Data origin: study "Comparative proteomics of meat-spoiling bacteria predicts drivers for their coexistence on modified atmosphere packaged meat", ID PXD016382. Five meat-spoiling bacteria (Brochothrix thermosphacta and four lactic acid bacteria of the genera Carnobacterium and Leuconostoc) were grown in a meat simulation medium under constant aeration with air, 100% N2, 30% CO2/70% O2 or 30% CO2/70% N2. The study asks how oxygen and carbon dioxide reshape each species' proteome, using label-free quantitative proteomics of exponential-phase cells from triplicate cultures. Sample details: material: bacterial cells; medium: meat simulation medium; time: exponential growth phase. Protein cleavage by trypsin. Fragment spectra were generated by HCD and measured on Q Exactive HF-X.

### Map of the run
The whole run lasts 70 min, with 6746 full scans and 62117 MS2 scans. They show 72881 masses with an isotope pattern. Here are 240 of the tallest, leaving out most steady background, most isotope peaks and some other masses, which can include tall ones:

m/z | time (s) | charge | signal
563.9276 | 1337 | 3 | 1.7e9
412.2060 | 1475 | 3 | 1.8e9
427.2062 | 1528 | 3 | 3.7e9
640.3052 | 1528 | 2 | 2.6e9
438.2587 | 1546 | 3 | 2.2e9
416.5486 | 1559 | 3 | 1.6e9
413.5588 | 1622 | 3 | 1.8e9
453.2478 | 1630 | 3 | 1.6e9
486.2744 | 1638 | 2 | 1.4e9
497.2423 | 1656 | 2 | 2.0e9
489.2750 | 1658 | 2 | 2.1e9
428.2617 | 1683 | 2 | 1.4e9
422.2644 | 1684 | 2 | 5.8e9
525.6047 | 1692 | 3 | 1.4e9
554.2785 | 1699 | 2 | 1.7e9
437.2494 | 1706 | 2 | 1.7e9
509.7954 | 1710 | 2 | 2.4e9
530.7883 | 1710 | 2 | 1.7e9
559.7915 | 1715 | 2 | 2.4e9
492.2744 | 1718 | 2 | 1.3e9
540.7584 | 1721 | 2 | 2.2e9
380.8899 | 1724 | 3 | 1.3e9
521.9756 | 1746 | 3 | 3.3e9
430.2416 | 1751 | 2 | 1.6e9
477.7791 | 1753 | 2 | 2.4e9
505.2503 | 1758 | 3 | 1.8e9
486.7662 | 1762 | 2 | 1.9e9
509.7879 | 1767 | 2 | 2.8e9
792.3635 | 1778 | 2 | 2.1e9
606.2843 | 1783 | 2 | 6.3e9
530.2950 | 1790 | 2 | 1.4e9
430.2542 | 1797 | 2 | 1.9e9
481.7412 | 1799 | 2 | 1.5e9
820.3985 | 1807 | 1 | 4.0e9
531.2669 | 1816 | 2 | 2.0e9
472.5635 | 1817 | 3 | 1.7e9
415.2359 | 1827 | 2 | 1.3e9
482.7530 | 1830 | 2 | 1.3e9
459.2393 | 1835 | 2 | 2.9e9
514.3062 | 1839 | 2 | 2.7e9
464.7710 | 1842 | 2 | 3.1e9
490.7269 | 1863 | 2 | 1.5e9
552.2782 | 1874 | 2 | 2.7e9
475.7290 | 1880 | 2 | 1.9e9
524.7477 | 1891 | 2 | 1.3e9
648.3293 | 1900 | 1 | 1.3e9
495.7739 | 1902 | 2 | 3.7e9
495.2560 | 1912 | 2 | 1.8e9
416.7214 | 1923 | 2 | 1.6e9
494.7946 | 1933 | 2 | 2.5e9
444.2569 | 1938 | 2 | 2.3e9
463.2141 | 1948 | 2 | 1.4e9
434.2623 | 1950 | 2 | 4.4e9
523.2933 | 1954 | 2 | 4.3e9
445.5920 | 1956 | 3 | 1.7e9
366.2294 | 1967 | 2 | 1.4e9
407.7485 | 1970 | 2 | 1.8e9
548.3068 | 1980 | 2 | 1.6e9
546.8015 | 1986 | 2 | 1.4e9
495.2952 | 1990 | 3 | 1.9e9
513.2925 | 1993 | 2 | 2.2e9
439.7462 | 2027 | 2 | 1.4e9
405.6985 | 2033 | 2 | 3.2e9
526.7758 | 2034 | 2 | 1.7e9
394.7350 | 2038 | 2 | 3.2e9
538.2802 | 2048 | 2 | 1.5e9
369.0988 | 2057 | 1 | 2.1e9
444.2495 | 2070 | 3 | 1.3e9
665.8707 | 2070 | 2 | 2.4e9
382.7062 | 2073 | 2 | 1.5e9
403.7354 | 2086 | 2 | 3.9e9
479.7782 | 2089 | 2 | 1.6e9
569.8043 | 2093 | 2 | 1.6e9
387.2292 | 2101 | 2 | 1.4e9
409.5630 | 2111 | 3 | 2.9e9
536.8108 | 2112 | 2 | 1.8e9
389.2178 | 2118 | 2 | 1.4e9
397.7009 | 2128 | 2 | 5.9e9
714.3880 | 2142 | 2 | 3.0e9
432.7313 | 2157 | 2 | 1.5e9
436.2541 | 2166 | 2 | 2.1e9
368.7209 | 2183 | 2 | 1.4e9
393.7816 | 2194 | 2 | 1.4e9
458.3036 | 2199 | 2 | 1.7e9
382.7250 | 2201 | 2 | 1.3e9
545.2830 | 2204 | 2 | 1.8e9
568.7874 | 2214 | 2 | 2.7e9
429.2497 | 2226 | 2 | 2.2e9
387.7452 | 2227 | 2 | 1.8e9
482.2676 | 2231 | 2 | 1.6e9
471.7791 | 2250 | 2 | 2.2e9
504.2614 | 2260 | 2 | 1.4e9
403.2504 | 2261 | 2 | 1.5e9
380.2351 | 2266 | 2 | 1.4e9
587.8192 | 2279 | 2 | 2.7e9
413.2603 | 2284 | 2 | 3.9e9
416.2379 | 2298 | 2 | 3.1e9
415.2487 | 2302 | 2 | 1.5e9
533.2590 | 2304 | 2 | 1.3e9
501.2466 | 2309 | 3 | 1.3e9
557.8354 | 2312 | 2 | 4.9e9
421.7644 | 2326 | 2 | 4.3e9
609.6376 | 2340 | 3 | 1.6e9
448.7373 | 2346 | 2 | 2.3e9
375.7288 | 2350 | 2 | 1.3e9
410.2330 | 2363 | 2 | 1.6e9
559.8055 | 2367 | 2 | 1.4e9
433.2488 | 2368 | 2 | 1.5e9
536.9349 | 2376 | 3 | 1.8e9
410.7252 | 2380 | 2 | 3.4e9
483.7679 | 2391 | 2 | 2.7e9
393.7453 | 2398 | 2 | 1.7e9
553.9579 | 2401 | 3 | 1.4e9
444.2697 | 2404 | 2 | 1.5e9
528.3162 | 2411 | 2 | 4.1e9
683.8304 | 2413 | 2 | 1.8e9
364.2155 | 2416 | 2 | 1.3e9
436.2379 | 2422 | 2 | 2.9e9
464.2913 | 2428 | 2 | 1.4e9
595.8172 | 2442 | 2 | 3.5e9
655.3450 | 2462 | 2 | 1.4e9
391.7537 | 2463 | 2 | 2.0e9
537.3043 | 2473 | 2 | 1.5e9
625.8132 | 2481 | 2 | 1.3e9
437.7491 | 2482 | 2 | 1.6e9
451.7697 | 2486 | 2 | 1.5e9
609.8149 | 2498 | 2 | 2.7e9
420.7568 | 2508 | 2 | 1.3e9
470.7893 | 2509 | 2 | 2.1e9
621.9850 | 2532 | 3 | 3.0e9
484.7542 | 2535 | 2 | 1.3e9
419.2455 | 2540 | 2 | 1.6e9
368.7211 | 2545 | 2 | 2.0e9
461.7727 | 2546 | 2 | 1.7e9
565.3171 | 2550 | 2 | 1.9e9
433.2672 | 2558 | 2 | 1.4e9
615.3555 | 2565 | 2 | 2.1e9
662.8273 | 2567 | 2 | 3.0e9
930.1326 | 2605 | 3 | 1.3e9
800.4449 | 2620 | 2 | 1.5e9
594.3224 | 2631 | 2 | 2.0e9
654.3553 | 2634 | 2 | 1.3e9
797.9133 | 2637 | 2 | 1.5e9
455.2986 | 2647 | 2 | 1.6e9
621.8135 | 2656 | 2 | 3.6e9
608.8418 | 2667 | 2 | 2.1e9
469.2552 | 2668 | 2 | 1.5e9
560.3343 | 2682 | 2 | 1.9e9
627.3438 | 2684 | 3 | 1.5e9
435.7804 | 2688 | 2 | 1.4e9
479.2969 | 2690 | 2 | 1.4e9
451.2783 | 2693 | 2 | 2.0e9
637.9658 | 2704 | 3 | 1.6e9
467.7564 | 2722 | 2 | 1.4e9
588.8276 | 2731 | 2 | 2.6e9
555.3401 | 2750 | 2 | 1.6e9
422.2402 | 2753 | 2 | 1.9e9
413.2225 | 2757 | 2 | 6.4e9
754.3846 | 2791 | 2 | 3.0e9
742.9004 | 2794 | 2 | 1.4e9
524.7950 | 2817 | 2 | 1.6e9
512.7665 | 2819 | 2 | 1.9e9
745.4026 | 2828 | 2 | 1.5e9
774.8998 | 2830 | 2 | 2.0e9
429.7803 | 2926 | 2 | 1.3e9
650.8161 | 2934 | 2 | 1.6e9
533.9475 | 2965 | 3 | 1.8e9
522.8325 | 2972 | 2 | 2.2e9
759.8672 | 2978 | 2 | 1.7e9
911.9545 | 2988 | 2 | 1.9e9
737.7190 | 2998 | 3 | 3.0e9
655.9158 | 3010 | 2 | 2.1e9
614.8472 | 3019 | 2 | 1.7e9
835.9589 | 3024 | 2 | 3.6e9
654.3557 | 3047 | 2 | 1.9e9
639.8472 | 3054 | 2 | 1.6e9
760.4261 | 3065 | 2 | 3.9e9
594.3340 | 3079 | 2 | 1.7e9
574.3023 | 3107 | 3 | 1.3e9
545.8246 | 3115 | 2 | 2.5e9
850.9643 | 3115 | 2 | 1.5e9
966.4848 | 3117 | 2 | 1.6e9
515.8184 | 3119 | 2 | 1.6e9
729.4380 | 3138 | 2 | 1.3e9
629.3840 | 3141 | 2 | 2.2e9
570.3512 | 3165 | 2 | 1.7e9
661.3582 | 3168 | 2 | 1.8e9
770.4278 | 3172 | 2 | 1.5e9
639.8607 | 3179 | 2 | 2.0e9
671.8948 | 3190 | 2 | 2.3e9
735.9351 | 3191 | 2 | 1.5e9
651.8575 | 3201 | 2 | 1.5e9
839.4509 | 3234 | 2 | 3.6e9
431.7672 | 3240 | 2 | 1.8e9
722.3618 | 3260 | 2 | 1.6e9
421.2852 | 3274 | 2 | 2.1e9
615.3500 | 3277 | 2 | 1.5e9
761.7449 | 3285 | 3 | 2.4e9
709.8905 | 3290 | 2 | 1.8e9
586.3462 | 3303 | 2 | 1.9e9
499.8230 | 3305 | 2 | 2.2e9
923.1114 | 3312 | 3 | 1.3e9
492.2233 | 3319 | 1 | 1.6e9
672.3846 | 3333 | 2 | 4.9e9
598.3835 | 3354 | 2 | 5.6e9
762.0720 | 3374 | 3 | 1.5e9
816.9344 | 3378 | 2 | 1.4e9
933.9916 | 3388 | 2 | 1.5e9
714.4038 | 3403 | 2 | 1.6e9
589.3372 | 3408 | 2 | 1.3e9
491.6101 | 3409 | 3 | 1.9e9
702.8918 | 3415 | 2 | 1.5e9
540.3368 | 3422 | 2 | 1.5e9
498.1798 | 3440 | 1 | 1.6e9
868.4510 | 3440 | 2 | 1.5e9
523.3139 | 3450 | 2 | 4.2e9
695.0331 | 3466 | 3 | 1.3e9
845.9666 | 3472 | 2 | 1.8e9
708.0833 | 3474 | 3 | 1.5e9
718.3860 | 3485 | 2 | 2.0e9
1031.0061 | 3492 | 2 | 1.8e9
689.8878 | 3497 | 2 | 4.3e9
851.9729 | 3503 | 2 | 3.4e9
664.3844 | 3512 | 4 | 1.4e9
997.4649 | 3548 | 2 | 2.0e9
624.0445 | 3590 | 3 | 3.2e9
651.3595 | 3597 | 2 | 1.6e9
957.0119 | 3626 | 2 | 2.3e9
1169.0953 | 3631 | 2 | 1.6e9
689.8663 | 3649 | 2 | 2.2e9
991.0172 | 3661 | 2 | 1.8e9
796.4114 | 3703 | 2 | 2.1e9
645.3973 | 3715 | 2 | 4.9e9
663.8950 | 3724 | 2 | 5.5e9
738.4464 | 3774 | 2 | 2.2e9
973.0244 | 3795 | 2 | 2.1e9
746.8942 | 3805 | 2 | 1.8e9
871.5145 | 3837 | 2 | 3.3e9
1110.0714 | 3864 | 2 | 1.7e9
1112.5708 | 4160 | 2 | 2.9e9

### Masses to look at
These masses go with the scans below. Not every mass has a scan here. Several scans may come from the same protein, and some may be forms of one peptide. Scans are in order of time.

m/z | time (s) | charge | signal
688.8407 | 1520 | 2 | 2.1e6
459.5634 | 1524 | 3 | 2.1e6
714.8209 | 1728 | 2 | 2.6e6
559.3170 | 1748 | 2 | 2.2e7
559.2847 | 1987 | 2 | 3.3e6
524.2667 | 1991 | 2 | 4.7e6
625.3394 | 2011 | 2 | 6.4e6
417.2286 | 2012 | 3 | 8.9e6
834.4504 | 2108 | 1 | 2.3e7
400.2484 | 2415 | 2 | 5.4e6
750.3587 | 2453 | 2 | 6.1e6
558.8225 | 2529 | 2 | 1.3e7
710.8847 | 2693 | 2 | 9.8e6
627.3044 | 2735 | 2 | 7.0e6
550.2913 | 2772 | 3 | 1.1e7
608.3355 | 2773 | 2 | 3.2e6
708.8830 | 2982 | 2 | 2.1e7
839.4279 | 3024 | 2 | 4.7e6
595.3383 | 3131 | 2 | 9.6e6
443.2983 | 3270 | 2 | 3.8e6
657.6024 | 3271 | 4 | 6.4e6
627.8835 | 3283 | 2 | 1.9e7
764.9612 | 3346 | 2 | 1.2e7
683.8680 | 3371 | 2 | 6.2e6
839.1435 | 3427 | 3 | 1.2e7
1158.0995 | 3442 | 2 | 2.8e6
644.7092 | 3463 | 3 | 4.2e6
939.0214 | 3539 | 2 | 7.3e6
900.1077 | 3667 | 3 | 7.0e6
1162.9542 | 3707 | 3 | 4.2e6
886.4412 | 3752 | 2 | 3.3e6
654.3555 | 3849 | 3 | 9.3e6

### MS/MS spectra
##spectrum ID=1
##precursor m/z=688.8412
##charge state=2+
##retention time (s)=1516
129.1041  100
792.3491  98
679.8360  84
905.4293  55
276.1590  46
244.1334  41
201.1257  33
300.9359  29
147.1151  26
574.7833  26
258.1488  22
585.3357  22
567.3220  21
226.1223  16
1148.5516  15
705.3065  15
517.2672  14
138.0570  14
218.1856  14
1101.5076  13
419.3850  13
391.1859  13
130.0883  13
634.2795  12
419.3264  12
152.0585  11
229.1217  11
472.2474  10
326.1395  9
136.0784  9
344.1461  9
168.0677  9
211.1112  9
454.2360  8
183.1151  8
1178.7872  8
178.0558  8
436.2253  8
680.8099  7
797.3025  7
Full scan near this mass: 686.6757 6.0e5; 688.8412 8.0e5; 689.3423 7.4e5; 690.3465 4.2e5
Call: EVDKISANEDEK, probability 99%
Source protein: Carbamoyl phosphate synthase large chain (carB, A0A7Z8G4P0)
What each peak is: 129.1041 y1-H2O; 130.0883 y1-NH3; 147.1151 y1; 201.1257 a2; 211.1112 b2-H2O; 229.1217 b2; 244.1334 DK internal; 258.1488 y2-H2O; 276.1590 y2; 326.1395 b3-H2O; 344.1461 b3; 391.1859 y3; 454.2360 b4-H2O; 472.2474 b4; 517.2672 y9++; 567.3220 b5-H2O; 574.7833 y10++; 585.3357 b5; 634.2795 y5; 679.8360 p-H2O++; 705.3065 y6; 792.3491 y7; 905.4293 y8; 1101.5076 b10; 1148.5516 y10

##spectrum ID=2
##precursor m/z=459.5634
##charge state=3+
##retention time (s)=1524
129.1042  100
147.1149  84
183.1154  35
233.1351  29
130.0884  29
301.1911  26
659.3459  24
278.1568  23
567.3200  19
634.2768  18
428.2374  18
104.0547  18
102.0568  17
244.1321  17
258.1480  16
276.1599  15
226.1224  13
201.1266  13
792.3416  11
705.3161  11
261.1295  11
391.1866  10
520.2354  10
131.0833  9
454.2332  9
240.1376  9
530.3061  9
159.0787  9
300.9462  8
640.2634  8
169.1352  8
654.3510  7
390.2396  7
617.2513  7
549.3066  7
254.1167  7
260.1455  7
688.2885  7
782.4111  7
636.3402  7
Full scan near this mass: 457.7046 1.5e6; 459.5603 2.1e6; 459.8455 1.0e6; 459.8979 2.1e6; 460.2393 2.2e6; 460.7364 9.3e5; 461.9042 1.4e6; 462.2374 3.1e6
The same neutral mass as scan 1, in a different charge state and at about the same time. Recurring here: scan 1's y1, y2, y3, y5, y6 and y7.
Call: EVDKISANEDEK, probability 99%
Source protein: Carbamoyl phosphate synthase large chain (carB, A0A7Z8G4P0)
What each peak is: 102.0568 a1; 129.1042 y1-H2O; 130.0884 y1-NH3; 147.1149 y1; 201.1266 a2; 258.1480 y2-H2O; 276.1599 y2; 391.1866 y3; 454.2332 b4-H2O; 520.2354 y4; 567.3200 b5-H2O; 617.2513 y5-NH3; 634.2768 y5; 654.3510 b6-H2O; 688.2885 y6-NH3; 705.3161 y6; 792.3416 y7

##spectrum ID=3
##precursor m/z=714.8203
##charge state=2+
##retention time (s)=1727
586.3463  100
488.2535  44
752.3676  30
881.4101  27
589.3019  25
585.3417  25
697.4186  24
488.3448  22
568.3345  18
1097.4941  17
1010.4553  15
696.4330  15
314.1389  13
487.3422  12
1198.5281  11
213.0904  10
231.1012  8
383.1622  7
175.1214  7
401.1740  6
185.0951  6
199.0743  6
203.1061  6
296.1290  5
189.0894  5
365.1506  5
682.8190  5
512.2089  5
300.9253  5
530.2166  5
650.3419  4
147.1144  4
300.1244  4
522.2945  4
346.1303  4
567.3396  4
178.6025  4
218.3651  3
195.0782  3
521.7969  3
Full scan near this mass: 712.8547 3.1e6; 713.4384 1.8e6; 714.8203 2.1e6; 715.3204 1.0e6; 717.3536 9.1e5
Call: ETTSEEYTPSER, probability 99%
Source protein: Acyl-CoA synthetase FdrA (CKN69_09945, A0A7Z8G4K2)
What each peak is: 175.1214 y1; 185.0951 PS internal; 189.0894 TS internal; 203.1061 a2; 213.0904 b2-H2O; 231.1012 b2; 314.1389 b3-H2O; 346.1303 SEE internal; 401.1740 b4-H2O; 488.2535 y4; 530.2166 b5-H2O; 589.3019 y5; 752.3676 y6; 881.4101 y7; 1010.4553 y8; 1097.4941 y9; 1198.5281 y10

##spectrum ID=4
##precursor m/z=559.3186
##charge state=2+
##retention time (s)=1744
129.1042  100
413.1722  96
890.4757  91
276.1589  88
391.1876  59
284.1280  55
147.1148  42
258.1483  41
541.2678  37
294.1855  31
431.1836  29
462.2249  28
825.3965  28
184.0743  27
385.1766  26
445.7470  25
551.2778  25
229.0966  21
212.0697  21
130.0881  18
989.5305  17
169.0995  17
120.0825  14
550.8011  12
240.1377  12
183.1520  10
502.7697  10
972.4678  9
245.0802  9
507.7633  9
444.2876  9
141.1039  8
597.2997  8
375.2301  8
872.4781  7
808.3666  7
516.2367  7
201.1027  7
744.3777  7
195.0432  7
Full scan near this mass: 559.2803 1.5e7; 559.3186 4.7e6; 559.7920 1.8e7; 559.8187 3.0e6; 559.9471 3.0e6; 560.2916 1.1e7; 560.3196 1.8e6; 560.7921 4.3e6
Call: KVSDEALVEK, probability 90%
Source protein: Carbamoyl phosphate synthase large chain (carB, A0A7Z8G4P0)
What each peak is: 130.0881 y1-NH3; 147.1148 y1; 258.1483 y2-H2O; 276.1589 y2; 375.2301 y3; 541.2678 b5-H2O; 550.8011 p-NH3++; 989.5305 y9

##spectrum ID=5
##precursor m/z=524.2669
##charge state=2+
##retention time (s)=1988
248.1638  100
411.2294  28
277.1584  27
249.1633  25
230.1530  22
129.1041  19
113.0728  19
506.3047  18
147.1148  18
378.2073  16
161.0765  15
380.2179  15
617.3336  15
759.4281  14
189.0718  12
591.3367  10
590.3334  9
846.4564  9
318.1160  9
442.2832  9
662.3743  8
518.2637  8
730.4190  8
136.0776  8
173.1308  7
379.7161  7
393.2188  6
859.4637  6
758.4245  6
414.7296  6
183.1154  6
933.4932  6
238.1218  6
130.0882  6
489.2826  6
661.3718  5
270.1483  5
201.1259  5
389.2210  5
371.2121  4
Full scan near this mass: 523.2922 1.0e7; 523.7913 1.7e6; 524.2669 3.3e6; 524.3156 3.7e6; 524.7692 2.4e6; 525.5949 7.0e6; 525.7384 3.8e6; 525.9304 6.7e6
Call: GMEIVENQK, probability 99%
Source protein: Carbamoyl phosphate synthase large chain (carB, A0A7Z8G4P0)
What each peak is: 129.1041 y1-H2O; 130.0882 y1-NH3; 147.1148 y1; 161.0765 a2; 189.0718 b2; 318.1160 b3; 389.2210 y3; 518.2637 y4; 617.3336 y5; 730.4190 y6; 859.4637 y7
Another precursor seems to contribute: LSSPATLNSR, 2+, precursor 523.29. Ions: 201.1259 b2; 489.2826 y4; 590.3334 y5; 661.3718 y6; 758.4245 y7

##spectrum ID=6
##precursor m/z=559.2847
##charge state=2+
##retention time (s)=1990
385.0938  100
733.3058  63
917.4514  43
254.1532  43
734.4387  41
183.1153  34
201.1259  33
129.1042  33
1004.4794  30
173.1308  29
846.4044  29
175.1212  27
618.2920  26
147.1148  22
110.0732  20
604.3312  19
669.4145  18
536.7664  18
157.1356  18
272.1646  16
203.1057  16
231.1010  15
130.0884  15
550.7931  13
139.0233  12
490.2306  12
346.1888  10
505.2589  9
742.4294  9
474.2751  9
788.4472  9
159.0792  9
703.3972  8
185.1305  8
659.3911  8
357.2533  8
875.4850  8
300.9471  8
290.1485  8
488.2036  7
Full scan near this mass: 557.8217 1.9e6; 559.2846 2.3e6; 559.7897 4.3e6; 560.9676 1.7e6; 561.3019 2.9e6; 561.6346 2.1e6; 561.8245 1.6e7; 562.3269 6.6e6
Call: LSAIDQAEDR, probability 99%
Source protein: Carbamoyl phosphate synthase large chain (carB, A0A7Z8G4P0)
What each peak is: 157.1356 AI-CO internal; 159.0792 SA internal; 173.1308 a2; 175.1212 y1; 183.1153 b2-H2O; 185.1305 AI internal; 201.1259 b2; 254.1532 b3-H2O; 272.1646 b3; 290.1485 y2; 490.2306 y4; 618.2920 y5; 846.4044 y7; 917.4514 y8; 1004.4794 y9

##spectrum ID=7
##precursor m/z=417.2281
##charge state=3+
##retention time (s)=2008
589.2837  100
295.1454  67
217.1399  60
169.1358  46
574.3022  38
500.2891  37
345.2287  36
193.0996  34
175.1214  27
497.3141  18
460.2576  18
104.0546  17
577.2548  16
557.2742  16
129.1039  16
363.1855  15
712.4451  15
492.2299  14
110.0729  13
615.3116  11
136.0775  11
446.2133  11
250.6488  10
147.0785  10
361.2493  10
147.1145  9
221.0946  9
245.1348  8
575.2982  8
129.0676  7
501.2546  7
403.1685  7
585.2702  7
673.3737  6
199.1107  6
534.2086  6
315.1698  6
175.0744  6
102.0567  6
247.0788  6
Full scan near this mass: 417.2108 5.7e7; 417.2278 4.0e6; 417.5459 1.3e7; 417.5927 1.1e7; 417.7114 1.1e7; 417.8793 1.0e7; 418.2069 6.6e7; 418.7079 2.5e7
Call: SSPEHPVLIDR, probability 90%
Source protein: Carbamoyl phosphate synthase large chain (carB, A0A7Z8G4P0)
What each peak is: 110.0729 immonium H; 147.0785 a2; 175.0744 b2; 175.1214 y1; 712.4451 y6

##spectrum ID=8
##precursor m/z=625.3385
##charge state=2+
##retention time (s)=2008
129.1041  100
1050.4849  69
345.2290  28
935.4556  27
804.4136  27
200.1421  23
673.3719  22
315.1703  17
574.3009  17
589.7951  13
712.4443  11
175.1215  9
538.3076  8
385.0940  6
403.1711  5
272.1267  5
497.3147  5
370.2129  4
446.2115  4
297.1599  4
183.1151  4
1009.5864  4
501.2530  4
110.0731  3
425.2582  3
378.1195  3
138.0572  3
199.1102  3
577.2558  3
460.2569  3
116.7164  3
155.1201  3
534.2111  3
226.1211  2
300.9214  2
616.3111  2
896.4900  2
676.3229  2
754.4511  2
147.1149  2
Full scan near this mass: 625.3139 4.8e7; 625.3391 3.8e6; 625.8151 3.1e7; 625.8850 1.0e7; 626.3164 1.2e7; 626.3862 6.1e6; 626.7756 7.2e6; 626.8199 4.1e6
Call: SSPEHPVLIDR, probability 90%
Source protein: Carbamoyl phosphate synthase large chain (carB, A0A7Z8G4P0)
What each peak is: 110.0731 immonium H; 175.1215 y1; 272.1267 b3; 425.2582 y7++; 538.3076 y9++; 712.4443 y6

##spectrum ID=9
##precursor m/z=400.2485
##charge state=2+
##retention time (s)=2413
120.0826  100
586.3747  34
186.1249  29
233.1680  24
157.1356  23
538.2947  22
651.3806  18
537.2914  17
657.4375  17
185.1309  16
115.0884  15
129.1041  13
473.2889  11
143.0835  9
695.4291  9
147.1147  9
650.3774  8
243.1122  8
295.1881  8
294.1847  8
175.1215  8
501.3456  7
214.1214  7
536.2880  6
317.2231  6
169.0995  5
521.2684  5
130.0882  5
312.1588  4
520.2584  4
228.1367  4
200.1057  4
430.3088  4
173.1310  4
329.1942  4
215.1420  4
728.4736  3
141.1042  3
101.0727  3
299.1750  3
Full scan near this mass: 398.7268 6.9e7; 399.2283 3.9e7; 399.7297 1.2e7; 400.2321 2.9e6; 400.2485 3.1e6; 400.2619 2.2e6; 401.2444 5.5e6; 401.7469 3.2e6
Call: NVLNAIR, probability 90%
Source protein: Carbamoyl phosphate synthase large chain (carB, A0A7Z8G4P0)
What each peak is: 175.1215 y1; 186.1249 a2; 214.1214 b2; 473.2889 y4; 586.3747 y5

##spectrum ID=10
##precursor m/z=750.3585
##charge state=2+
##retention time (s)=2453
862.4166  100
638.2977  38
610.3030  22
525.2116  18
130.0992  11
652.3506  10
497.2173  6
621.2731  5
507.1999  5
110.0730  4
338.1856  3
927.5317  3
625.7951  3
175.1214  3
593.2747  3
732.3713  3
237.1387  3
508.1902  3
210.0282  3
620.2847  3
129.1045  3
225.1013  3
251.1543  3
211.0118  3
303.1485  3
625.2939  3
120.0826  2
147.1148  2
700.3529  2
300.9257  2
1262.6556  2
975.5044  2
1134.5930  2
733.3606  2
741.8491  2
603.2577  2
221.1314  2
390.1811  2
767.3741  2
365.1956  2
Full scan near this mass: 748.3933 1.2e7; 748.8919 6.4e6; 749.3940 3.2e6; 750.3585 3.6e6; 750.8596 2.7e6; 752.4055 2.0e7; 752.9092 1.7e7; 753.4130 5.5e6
Call: not identified

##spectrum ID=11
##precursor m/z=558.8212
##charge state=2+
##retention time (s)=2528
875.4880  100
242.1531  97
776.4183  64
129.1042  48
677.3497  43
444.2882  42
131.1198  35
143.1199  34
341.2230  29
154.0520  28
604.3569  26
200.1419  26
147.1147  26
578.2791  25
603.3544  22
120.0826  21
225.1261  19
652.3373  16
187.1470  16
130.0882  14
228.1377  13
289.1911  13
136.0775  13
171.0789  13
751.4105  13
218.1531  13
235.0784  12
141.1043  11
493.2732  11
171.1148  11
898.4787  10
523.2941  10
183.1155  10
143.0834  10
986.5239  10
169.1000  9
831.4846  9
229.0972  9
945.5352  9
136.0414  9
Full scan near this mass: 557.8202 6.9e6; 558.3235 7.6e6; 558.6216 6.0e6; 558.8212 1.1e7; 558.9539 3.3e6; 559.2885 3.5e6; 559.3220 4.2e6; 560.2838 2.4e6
Call: LQVVVNTMGR, probability 90%
Source protein: Carbamoyl phosphate synthase large chain (carB, A0A7Z8G4P0)
What each peak is: 200.1419 QV-CO internal; 225.1261 b2-NH3; 228.1377 QV internal; 242.1531 b2; 341.2230 b3; 493.2732 y9-H2O++; 578.2791 y5; 677.3497 y6; 776.4183 y7; 875.4880 y8; 986.5239 y9-NH3
Another precursor seems to contribute: SM[Oxidation]QVADKFVEAYAAK, 3+, precursor 558.62. Ions: 147.1147 y1; 218.1531 y2; 235.0784 b2; 289.1911 y3; 523.2941 y5; 652.3373 y6; 751.4105 y7; 898.4787 y8

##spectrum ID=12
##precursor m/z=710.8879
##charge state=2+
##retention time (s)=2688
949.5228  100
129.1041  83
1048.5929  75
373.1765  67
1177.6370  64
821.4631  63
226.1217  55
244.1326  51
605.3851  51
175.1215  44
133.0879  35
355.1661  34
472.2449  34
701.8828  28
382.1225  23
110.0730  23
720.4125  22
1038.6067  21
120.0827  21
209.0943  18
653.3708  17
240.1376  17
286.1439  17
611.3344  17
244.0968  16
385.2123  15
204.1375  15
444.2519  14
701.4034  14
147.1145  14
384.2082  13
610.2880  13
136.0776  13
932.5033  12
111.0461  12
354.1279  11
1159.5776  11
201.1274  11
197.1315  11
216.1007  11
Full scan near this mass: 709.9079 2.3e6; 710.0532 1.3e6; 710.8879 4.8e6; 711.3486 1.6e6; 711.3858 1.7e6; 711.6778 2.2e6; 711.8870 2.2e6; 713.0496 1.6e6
Call: DKEVQTDGFLIR, probability 99%
Source protein: Carbamoyl phosphate synthase large chain (carB, A0A7Z8G4P0)
What each peak is: 120.0827 immonium F; 175.1215 y1; 226.1217 b2-H2O; 244.1326 b2; 355.1661 b3-H2O; 373.1765 b3; 444.2519 a4; 472.2449 b4; 605.3851 y5; 653.3708 y11++; 701.8828 p-H2O++; 720.4125 y6; 821.4631 y7; 932.5033 y8-NH3; 949.5228 y8; 1048.5929 y9; 1177.6370 y10

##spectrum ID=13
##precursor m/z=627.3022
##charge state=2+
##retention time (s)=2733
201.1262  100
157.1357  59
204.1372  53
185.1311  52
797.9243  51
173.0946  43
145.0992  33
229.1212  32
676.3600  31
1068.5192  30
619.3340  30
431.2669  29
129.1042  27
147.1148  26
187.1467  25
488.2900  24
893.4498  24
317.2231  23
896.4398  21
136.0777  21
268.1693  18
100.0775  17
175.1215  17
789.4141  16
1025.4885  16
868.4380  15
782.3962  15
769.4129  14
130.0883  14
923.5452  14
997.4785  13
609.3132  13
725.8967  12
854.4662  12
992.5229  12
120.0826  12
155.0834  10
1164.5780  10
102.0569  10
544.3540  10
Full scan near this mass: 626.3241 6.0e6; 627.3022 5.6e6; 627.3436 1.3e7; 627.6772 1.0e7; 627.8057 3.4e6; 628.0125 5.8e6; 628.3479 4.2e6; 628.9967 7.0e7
Call: DLENYMGNAVK, probability 99%
Source protein: Carbamoyl phosphate synthase large chain (carB, A0A7Z8G4P0)
What each peak is: 102.0569 immonium E; 129.1042 y1-H2O; 130.0883 y1-NH3; 136.0777 immonium Y; 147.1148 y1; 201.1262 a2; 229.1212 b2; 317.2231 y3; 431.2669 y4; 488.2900 y5; 619.3340 y6; 782.3962 y7; 896.4398 y8; 1025.4885 y9

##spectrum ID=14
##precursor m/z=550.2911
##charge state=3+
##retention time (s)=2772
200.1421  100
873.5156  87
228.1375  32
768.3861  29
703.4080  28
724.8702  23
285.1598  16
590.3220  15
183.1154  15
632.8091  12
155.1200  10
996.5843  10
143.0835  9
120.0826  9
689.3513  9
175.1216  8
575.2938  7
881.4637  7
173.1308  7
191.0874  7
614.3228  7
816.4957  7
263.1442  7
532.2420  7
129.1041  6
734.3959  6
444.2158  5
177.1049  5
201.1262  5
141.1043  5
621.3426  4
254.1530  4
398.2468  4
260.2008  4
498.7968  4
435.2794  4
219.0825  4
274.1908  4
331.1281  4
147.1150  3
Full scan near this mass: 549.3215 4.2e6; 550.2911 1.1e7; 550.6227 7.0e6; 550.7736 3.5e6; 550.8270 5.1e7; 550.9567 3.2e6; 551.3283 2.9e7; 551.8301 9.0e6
Call: LSAIDQAEDRDLFR, probability 99%
Source protein: Carbamoyl phosphate synthase large chain (carB, A0A7Z8G4P0)
What each peak is: 120.0826 immonium F; 173.1308 a2; 175.1216 y1; 183.1154 b2-H2O; 201.1262 b2; 254.1530 b3-H2O; 435.2794 y3; 575.2938 y9++; 632.8091 y10++; 689.3513 y11++; 724.8702 y12++; 768.3861 y13++
Another precursor seems to contribute: NIGIISNEIK, 2+, precursor 550.83. Ions: 147.1150 y1; 228.1375 b2; 260.2008 y2; 285.1598 b3; 398.2468 b4; 590.3220 y5; 703.4080 y6; 816.4957 y7; 873.5156 y8

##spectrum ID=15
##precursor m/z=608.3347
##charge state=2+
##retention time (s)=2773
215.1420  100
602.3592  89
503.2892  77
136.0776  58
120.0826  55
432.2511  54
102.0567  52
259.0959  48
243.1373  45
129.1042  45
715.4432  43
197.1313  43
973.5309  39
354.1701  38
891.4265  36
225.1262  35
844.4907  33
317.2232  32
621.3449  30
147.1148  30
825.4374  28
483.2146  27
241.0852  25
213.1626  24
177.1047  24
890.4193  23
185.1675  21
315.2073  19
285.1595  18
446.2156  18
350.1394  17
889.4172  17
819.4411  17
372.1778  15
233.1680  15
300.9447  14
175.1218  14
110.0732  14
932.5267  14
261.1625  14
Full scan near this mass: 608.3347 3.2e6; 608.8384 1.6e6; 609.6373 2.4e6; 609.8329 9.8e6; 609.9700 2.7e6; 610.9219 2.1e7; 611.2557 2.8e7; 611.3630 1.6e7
Call: ELEEIVAN[Deamidated]GLK, probability 99%
Source protein: Carbamoyl phosphate synthase large chain (carB, A0A7Z8G4P0)
What each peak is: 102.0567 a1; 129.1042 y1-H2O; 147.1148 y1; 185.1675 IV-CO internal; 213.1626 IV internal; 215.1420 a2; 225.1262 b2-H2O; 241.0852 EE-H2O internal; 243.1373 b2; 259.0959 EE internal; 317.2232 y3; 354.1701 b3-H2O; 372.1778 b3; 432.2511 y4; 483.2146 b4-H2O; 503.2892 y5; 602.3592 y6; 715.4432 y7; 844.4907 y8; 973.5309 y9

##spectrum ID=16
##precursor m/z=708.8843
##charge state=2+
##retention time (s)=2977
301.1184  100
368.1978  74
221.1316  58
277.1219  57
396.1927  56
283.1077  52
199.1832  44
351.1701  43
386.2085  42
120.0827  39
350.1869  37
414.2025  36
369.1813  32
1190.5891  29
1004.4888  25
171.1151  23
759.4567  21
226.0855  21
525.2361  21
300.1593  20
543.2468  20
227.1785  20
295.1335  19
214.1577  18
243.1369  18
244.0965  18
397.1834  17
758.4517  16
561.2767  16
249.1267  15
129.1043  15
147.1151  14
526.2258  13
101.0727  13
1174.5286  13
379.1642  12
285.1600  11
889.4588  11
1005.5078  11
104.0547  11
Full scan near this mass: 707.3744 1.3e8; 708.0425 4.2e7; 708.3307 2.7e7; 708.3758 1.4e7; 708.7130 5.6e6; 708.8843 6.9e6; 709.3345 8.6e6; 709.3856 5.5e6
Call: LLSVDTNLGPEMK, probability 90%
Source protein: Carbamoyl phosphate synthase large chain (carB, A0A7Z8G4P0)
What each peak is: 104.0547 immonium M; 129.1043 y1-H2O; 147.1151 y1; 199.1832 a2; 227.1785 b2; 561.2767 y5; 889.4588 y8; 1004.4888 y9; 1190.5891 y11

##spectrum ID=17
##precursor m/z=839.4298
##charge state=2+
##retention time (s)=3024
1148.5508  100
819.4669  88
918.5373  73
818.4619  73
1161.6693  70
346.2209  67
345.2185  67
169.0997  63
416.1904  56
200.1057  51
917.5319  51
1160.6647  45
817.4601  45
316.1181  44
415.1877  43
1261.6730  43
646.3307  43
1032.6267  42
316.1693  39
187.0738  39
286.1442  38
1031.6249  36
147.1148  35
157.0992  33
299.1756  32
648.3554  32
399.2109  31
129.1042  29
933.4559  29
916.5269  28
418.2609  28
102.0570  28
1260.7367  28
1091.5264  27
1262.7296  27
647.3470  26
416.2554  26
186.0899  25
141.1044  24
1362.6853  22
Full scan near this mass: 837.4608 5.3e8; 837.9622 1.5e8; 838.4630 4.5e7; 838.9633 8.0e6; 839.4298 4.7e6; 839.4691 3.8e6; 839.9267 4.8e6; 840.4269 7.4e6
Call: PAFTLGGTGGGIC[Carbamidomethyl]DNLK, probability 90%
Source protein: Carbamoyl phosphate synthase large chain (carB, A0A7Z8G4P0)
What each peak is: 129.1042 y1-H2O; 141.1044 a2; 147.1148 y1; 169.0997 b2; 316.1693 b3; 399.2109 b4-H2O; 933.4559 y9; 1091.5264 y11; 1148.5508 y12; 1362.6853 y14

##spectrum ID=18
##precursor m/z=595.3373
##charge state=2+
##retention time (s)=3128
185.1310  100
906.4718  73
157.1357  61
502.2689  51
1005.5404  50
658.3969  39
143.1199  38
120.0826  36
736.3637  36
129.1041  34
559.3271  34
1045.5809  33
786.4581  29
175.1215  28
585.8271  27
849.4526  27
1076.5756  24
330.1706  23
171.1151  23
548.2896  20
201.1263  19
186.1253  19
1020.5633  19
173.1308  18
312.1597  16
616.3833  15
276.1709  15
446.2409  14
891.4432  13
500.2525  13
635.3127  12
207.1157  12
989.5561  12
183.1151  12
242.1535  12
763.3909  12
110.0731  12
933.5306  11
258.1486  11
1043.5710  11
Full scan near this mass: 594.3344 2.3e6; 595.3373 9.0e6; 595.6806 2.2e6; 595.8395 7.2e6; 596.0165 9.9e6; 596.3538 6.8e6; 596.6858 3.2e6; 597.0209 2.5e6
Call: IAVGLTLDEMK, probability 99%
Source protein: Carbamoyl phosphate synthase large chain (carB, A0A7Z8G4P0)
What each peak is: 129.1041 y1-H2O; 157.1357 a2; 185.1310 b2; 312.1597 TLD-H2O internal; 330.1706 TLD internal; 635.3127 y5; 736.3637 y6; 849.4526 y7; 906.4718 y8; 1005.5404 y9; 1076.5756 y10
Another precursor seems to contribute: GLSFQVIEAAR, 2+, precursor 595.84. Ions: 171.1151 b2; 175.1215 y1; 258.1486 b3; 446.2409 y4; 559.3271 y5; 658.3969 y6; 786.4581 y7; 933.5306 y8; 1020.5633 y9

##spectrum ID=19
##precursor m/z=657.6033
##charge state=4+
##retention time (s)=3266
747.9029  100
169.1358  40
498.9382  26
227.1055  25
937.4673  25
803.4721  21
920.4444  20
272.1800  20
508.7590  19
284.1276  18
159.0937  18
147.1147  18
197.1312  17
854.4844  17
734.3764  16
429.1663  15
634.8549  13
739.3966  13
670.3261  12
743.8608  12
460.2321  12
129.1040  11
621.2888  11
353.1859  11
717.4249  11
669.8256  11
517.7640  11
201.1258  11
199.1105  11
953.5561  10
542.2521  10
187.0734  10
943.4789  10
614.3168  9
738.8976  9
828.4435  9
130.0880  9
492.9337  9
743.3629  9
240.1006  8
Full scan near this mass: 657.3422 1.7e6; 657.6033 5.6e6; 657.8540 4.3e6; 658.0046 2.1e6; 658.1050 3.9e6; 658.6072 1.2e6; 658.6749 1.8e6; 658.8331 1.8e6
Call: QLMHQLGEPVPESDIVHTVAEAVK, probability 90%
Source protein: Carbamoyl phosphate synthase large chain (carB, A0A7Z8G4P0)
What each peak is: 129.1040 y1-H2O; 130.0880 y1-NH3; 147.1147 y1; 169.1358 PV-CO internal; 187.0734 GE internal; 197.1312 PV internal; 199.1105 EP-CO internal; 201.1258 TV internal; 227.1055 EP internal; 284.1276 GEP internal; 429.1663 PESD internal; 460.2321 b8-H2O++; 498.9382 y14+++; 508.7590 b9-H2O++; 517.7640 b9++; 542.2521 PESDI internal; 621.2888 b5-NH3; 634.8549 y12++; 717.4249 y7; 734.3764 b6-NH3; 738.8976 y14-H2O++; 739.3966 y14-NH3++; 747.9029 y14++; 854.4844 y8; 920.4444 b8-NH3; 937.4673 b8; 953.5561 y9

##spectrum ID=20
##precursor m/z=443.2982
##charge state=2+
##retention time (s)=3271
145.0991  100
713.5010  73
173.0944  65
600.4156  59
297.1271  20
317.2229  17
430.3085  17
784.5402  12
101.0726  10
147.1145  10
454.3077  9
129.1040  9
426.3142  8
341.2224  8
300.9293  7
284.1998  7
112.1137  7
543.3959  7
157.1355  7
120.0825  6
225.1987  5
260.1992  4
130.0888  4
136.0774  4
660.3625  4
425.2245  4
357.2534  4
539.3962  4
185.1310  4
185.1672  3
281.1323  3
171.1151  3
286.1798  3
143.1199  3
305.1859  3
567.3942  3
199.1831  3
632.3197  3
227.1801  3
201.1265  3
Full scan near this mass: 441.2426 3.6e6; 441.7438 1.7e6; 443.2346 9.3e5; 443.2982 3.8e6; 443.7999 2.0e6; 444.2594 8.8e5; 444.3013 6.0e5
Call: TALGILGLK, probability 99%
Source protein: Acyl-CoA synthetase FdrA (CKN69_09945, A0A7Z8G4K2)
What each peak is: 129.1040 y1-H2O; 130.0888 y1-NH3; 143.1199 LG-CO internal; 145.0991 a2; 147.1145 y1; 157.1355 AL-CO internal; 171.1151 LG internal; 173.0944 b2; 185.1310 AL internal; 199.1831 IL-CO internal; 227.1801 IL internal; 260.1992 y2; 284.1998 LGI internal; 286.1798 b3; 317.2229 y3; 341.2224 GILG internal; 357.2534 y7++; 430.3085 y4; 543.3959 y5; 600.4156 y6; 713.5010 y7; 784.5402 y8

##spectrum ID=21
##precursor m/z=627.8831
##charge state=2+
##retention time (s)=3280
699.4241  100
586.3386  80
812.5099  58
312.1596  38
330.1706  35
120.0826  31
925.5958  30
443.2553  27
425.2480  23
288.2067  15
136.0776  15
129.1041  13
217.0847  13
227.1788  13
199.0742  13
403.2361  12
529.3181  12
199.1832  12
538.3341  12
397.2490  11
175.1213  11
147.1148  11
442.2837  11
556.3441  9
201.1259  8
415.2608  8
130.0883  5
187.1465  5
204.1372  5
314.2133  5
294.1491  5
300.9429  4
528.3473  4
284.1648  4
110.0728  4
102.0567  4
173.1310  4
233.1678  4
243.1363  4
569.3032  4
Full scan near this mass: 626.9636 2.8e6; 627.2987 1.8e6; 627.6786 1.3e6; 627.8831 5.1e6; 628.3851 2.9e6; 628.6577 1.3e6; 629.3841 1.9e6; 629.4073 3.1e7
Call: ESILIIGSGPIR, probability 99%
Source protein: Carbamoyl phosphate synthase large chain (carB, A0A7Z8G4P0)
What each peak is: 102.0567 a1; 173.1310 SI-CO internal; 175.1213 y1; 199.0742 b2-H2O; 199.1832 IL-CO internal; 201.1259 SI internal; 217.0847 b2; 227.1788 IL internal; 288.2067 y2; 312.1596 b3-H2O; 314.2133 SIL internal; 330.1706 b3; 415.2608 a4; 425.2480 b4-H2O; 442.2837 y4; 443.2553 b4; 528.3473 a5; 529.3181 y5; 538.3341 b5-H2O; 556.3441 b5; 586.3386 y6; 699.4241 y7; 812.5099 y8; 925.5958 y9

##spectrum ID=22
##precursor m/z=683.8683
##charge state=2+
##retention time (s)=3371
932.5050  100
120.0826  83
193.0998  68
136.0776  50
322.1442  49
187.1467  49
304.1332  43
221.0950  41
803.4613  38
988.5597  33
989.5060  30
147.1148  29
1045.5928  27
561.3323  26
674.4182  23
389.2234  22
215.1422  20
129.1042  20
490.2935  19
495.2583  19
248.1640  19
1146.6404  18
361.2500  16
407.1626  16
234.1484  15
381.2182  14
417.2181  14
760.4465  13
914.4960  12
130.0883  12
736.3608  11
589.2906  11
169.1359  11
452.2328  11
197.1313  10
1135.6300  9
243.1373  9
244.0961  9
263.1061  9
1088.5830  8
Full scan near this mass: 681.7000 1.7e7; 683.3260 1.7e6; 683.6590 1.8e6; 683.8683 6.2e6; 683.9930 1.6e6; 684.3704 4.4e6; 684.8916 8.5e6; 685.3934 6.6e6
Call: GYTIEELAELTK, probability 99%
Source protein: Carbamoyl phosphate synthase large chain (carB, A0A7Z8G4P0)
What each peak is: 129.1042 y1-H2O; 130.0883 y1-NH3; 136.0776 immonium Y; 147.1148 y1; 187.1467 TI-CO internal; 193.0998 a2; 197.1313 TI-H2O internal; 215.1422 TI internal; 221.0950 b2; 243.1373 IE internal; 248.1640 y2; 304.1332 b3-H2O; 322.1442 b3; 361.2500 y3; 417.2181 b4-H2O; 490.2935 y4; 561.3323 y5; 674.4182 y6; 803.4613 y7; 914.4960 y8-H2O; 932.5050 y8; 1045.5928 y9; 1146.6404 y10
Another precursor seems to contribute: SGFDFNEYVGPVFHGGYR, 3+, precursor 683.32. Ions: 407.1626 b4; 452.2328 y4; 589.2906 y5; 736.3608 y6; 989.5060 y9; 1088.5830 y10

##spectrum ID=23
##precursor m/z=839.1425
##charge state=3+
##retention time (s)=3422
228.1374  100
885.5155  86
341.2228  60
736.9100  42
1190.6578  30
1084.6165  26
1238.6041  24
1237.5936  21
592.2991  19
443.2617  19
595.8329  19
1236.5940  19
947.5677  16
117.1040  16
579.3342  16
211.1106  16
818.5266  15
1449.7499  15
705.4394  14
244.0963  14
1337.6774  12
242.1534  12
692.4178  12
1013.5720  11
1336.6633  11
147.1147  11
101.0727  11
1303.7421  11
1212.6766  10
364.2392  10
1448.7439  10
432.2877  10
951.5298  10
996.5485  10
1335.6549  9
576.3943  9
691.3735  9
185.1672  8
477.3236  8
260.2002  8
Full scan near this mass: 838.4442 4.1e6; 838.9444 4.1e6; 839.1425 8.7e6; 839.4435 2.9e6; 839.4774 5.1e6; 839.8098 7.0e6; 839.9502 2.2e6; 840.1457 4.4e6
Call: LLHIVEIENELQAQPENIATLK, probability 99%
Source protein: Carbamoyl phosphate synthase large chain (carB, A0A7Z8G4P0)
What each peak is: 101.0727 immonium Q; 147.1147 y1; 242.1534 LQ internal; 244.0963 EN internal; 260.2002 y2; 364.2392 b3; 432.2877 y4; 443.2617 y8++; 477.3236 b4; 576.3943 b5; 595.8329 b10++; 705.4394 b6; 818.5266 b7; 885.5155 y8; 947.5677 b8; 996.5485 y9-NH3; 1013.5720 y9; 1084.6165 y10; 1190.6578 b10; 1212.6766 y11; 1303.7421 b11
Another precursor seems to contribute: VQLVGDDLFVTNTEK, 2+, precursor 839.45. Ions: 228.1374 b2; 341.2228 b3; 592.2991 y5; 691.3735 y6; 951.5298 y8; 1238.6041 y11; 1337.6774 y12

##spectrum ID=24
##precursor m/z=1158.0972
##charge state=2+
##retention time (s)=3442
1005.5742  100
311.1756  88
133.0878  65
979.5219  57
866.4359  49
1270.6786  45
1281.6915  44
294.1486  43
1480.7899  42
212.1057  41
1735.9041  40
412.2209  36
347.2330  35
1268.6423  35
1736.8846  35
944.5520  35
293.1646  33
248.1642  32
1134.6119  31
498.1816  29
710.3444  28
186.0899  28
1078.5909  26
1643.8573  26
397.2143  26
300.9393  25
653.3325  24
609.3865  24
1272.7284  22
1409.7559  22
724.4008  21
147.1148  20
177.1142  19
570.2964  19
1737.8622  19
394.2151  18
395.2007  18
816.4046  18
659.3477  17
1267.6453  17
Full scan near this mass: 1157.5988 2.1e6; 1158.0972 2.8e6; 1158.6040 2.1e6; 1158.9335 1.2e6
Call: NPVTGTTYAQFEPALDYVVTK selected as M+1, probability 99%
Source protein: Carbamoyl phosphate synthase large chain (carB, A0A7Z8G4P0)
What each peak is: 147.1148 y1; 212.1057 b2; 248.1642 y2; 293.1646 b3-H2O; 294.1486 b3-NH3; 311.1756 b3; 347.2330 y3; 394.2151 b4-H2O; 395.2007 b4-NH3; 397.2143 PALD internal; 412.2209 b4; 570.2964 b6; 653.3325 b7-H2O; 659.3477 PALDYV internal; 724.4008 y6; 816.4046 b8-H2O; 1005.5742 y9; 1134.6119 y10; 1281.6915 y11; 1409.7559 y12; 1480.7899 y13; 1643.8573 y14

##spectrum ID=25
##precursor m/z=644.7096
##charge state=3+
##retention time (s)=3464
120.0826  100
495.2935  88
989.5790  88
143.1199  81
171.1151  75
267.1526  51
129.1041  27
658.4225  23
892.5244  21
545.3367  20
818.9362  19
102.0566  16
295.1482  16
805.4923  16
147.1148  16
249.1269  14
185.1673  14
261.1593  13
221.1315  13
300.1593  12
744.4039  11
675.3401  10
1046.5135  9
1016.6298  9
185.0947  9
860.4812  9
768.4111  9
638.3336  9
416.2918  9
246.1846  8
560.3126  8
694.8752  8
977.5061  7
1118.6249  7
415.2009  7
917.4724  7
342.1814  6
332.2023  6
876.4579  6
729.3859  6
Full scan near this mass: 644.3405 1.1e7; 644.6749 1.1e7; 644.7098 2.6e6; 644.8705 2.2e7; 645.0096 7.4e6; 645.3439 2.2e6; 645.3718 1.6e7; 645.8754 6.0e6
Call: VLDMLSEKPYVINLGLK, probability 90%
Source protein: Acyl-CoA synthetase FdrA (CKN69_09945, A0A7Z8G4K2)
What each peak is: 102.0566 immonium E; 129.1041 y1-H2O; 147.1148 y1; 185.1673 a2; 638.3336 b11++; 694.8752 b12++; 860.4812 y15++; 1016.6298 y9
Another precursor seems to contribute: GLEPSFIEAVVK, 2+, precursor 644.87. Ions: 171.1151 b2; 246.1846 y2; 300.1593 b3; 416.2918 y4; 545.3367 y5; 658.4225 y6; 744.4039 b7; 805.4923 y7; 892.5244 y8; 989.5790 y9; 1118.6249 y10

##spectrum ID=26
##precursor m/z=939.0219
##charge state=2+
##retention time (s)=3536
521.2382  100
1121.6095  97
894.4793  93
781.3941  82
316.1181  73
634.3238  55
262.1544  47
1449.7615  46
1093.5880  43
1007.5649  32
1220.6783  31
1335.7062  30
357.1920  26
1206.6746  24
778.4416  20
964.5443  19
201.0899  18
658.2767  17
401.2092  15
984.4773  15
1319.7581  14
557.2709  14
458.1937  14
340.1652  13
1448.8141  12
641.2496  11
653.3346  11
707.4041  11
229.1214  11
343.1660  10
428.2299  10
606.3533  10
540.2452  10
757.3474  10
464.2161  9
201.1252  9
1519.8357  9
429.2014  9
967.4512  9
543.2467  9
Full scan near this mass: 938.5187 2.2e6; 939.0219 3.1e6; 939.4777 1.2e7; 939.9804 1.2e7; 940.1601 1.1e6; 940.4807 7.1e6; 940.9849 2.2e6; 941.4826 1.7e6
Call: INNSNKLVNLTVTFDGK, probability 55%
Source protein: Gram-positive cocci surface proteins LPxTG domain-containing protein (BTBSAS_130013, A0A2X0QG60, Brochothrix thermosphacta), if the peptide is right
What each peak is: 429.2014 b4; 543.2467 b5; 653.3346 b6-H2O; 1093.5880 y10; 1206.6746 y11; 1448.8141 y13

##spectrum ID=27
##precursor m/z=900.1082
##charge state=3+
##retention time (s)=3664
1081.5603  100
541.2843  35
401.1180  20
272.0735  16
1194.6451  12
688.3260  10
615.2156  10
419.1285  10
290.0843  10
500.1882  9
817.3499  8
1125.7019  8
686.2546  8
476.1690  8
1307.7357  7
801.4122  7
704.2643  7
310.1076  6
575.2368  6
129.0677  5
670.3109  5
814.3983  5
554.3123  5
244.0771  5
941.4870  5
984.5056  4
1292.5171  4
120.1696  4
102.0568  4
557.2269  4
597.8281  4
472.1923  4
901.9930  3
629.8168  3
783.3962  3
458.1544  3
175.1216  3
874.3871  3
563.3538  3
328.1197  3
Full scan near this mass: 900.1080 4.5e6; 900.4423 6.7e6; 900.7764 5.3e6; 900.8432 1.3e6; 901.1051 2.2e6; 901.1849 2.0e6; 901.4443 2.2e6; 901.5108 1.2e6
Call: EC[Carbamidomethyl]EVDAISDGTDVLIPGIMEHIER, probability 99%
Source protein: Carbamoyl phosphate synthase large chain (carB, A0A7Z8G4P0)
What each peak is: 102.0568 a1; 175.1216 y1; 272.0735 b2-H2O; 290.0843 b2; 401.1180 b3-H2O; 419.1285 b3; 500.1882 b4-H2O; 541.2843 y9++; 554.3123 y4; 597.8281 y10++; 615.2156 b5-H2O; 686.2546 b6-H2O; 704.2643 b6; 814.3983 y6; 817.3499 b7; 941.4870 y17++; 984.5056 y8; 1081.5603 y9; 1194.6451 y10; 1292.5171 b12; 1307.7357 y11

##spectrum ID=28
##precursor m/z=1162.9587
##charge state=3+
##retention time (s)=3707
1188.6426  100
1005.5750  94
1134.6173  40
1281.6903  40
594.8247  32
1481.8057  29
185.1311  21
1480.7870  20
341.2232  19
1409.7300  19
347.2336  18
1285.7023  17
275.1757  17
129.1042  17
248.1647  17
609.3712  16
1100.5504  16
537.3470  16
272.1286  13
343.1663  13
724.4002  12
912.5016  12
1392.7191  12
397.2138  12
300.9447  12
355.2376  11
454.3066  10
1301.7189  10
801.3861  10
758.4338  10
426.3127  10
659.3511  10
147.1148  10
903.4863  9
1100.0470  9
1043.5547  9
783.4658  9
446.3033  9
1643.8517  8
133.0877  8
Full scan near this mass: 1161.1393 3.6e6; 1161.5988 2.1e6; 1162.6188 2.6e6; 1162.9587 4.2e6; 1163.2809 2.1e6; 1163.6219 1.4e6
Call: IAVGLTLDEMKNPVTGTTYAQFEPALDYVVTK selected as M+2, probability 99%
Source protein: Carbamoyl phosphate synthase large chain (carB, A0A7Z8G4P0)
What each peak is: 129.1042 y1-H2O; 147.1148 y1; 185.1311 b2; 248.1647 y2; 341.2232 b4; 347.2336 y3; 397.2138 PALD internal; 426.3127 a5; 446.3033 y4; 454.3066 b5; 537.3470 b6-H2O; 609.3712 y5; 659.3511 PALDYV internal; 724.4002 y6; 783.4658 b8; 912.5016 b9; 1005.5750 y9; 1043.5547 b10; 1134.6173 y10; 1281.6903 y11; 1285.7023 b12; 1392.7191 y12-NH3; 1409.7300 y12; 1480.7870 y13; 1481.8057 b14; 1643.8517 y14

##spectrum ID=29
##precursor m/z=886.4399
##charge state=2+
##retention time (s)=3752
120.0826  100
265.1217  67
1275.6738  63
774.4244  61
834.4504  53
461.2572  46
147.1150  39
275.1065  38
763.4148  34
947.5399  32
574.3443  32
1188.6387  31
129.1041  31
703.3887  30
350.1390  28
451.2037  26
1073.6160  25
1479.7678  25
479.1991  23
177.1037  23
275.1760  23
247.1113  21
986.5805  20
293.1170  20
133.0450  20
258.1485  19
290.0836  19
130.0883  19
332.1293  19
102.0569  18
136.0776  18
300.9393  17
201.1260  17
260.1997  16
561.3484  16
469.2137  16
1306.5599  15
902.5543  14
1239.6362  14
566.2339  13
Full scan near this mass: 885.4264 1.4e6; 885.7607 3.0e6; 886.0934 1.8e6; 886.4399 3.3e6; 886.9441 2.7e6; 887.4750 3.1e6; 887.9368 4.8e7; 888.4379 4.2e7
Call: EYGFSDSVIAELWQK, probability 99%
Source protein: Carbamoyl phosphate synthase large chain (carB, A0A7Z8G4P0)
What each peak is: 102.0569 a1; 120.0826 immonium F; 129.1041 y1-H2O; 130.0883 y1-NH3; 136.0776 immonium Y; 147.1150 y1; 258.1485 y2-NH3; 265.1217 a2; 275.1065 b2-H2O; 275.1760 y2; 293.1170 b2; 332.1293 b3-H2O; 350.1390 b3; 461.2572 y3; 479.1991 b4-H2O; 566.2339 b5-H2O; 574.3443 y4; 703.3887 y5; 774.4244 y6; 986.5805 y8; 1073.6160 y9; 1188.6387 y10; 1275.6738 y11; 1479.7678 y13
Another precursor seems to contribute: DKLDEM[Oxidation]DLEEAC[Carbamidomethyl]ELLASDGMLIK, 3+, precursor 885.43. Ions: 260.1997 y2; 561.3484 y5; 763.4148 y7; 834.4504 y8; 947.5399 y9

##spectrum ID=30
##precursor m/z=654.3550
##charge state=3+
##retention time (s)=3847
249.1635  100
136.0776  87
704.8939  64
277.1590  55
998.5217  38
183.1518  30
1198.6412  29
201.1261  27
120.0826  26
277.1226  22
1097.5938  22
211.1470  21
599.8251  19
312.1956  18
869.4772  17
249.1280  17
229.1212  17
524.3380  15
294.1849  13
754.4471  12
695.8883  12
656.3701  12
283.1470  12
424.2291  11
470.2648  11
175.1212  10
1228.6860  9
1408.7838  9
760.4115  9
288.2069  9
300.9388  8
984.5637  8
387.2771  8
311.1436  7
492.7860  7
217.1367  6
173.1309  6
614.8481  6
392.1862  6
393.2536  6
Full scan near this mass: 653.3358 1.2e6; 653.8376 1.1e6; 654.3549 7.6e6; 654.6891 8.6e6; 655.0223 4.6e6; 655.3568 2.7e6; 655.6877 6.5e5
Call: LYFEPLTVEDVMHVIR, probability 99%
Source protein: Carbamoyl phosphate synthase large chain (carB, A0A7Z8G4P0)
What each peak is: 120.0826 immonium F; 136.0776 immonium Y; 173.1309 TV-CO internal; 175.1212 y1; 183.1518 PL-CO internal; 201.1261 TV internal; 211.1470 PL internal; 229.1212 VE internal; 249.1280 FE-CO internal; 249.1635 a2; 277.1226 FE internal; 277.1590 b2; 283.1470 YF-CO internal; 288.2069 y2; 294.1849 PLT-H2O internal; 311.1436 YF internal; 312.1956 PLT internal; 387.2771 y3; 424.2291 b3; 524.3380 y4; 599.8251 y10++; 656.3701 y11++; 695.8883 y12-H2O++; 704.8939 y12++; 754.4471 y6; 760.4115 y13-H2O++; 869.4772 y7; 998.5217 y8; 1097.5938 y9; 1198.6412 y10; 1408.7838 y12

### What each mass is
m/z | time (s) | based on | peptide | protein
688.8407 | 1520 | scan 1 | EVDKISANEDEK | carB
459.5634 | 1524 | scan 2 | EVDKISANEDEK | carB
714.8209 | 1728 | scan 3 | ETTSEEYTPSER | Acyl-CoA synthetase FdrA (A0A7Z8G4K2)
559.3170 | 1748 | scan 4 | KVSDEALVEK | carB
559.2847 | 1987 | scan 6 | LSAIDQAEDR | carB
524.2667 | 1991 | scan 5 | GMEIVENQK | carB
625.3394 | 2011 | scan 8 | SSPEHPVLIDR | carB
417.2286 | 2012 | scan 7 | SSPEHPVLIDR | carB
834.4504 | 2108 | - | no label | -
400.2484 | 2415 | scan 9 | NVLNAIR | carB
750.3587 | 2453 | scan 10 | no label | -
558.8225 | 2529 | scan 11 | LQVVVNTMGR | carB
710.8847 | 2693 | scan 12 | DKEVQTDGFLIR | carB
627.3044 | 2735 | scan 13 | DLENYMGNAVK | carB
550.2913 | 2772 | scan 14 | LSAIDQAEDRDLFR | carB
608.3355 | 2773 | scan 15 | ELEEIVAN[Deamidated]GLK | carB
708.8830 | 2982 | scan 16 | LLSVDTNLGPEMK | carB
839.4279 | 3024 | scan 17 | PAFTLGGTGGGIC[Carbamidomethyl]DNLK | carB
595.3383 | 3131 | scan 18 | IAVGLTLDEMK | carB
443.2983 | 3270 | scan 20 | TALGILGLK | Acyl-CoA synthetase FdrA (A0A7Z8G4K2)
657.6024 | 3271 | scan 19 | QLMHQLGEPVPESDIVHTVAEAVK | carB
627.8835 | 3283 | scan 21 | ESILIIGSGPIR | carB
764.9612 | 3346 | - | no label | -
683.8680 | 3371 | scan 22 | GYTIEELAELTK | carB
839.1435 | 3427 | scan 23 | LLHIVEIENELQAQPENIATLK | carB
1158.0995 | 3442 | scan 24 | NPVTGTTYAQFEPALDYVVTK selected as M+1 | carB
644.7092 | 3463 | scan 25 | VLDMLSEKPYVINLGLK | Acyl-CoA synthetase FdrA (A0A7Z8G4K2)
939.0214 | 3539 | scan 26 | INNSNKLVNLTVTFDGK (uncertain) | Gram-positive cocci surface proteins LPxTG domain-containing protein (A0A2X0QG60), if the peptide is right
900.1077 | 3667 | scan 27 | EC[Carbamidomethyl]EVDAISDGTDVLIPGIMEHIER | carB
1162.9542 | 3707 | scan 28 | IAVGLTLDEMKNPVTGTTYAQFEPALDYVVTK selected as M+2 | carB
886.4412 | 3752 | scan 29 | EYGFSDSVIAELWQK | carB
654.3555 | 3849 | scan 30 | LYFEPLTVEDVMHVIR | carB

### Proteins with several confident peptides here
- Scans 1, 2, 4, 5, 6, 7, 8, 9, 11, 12, 13, 14, 15, 16, 17, 18, 19, 21, 22, 23, 24, 27, 28, 29 and 30: 23 peptides of Carbamoyl phosphate synthase large chain (carB, A0A7Z8G4P0). These scans cover residues 120-157, 170-197, 325-356, 414-423, 442-453, 462-483, 487-501, 552-563, 608-623, 716-746, 752-775, 893-905, 983-1001 and 1005-1026 of its 1060 residues.
- Scans 3, 20 and 25: 3 peptides of Acyl-CoA synthetase FdrA (CKN69_09945, A0A7Z8G4K2). These scans cover residues 494-502 and 516-544 of its 584 residues.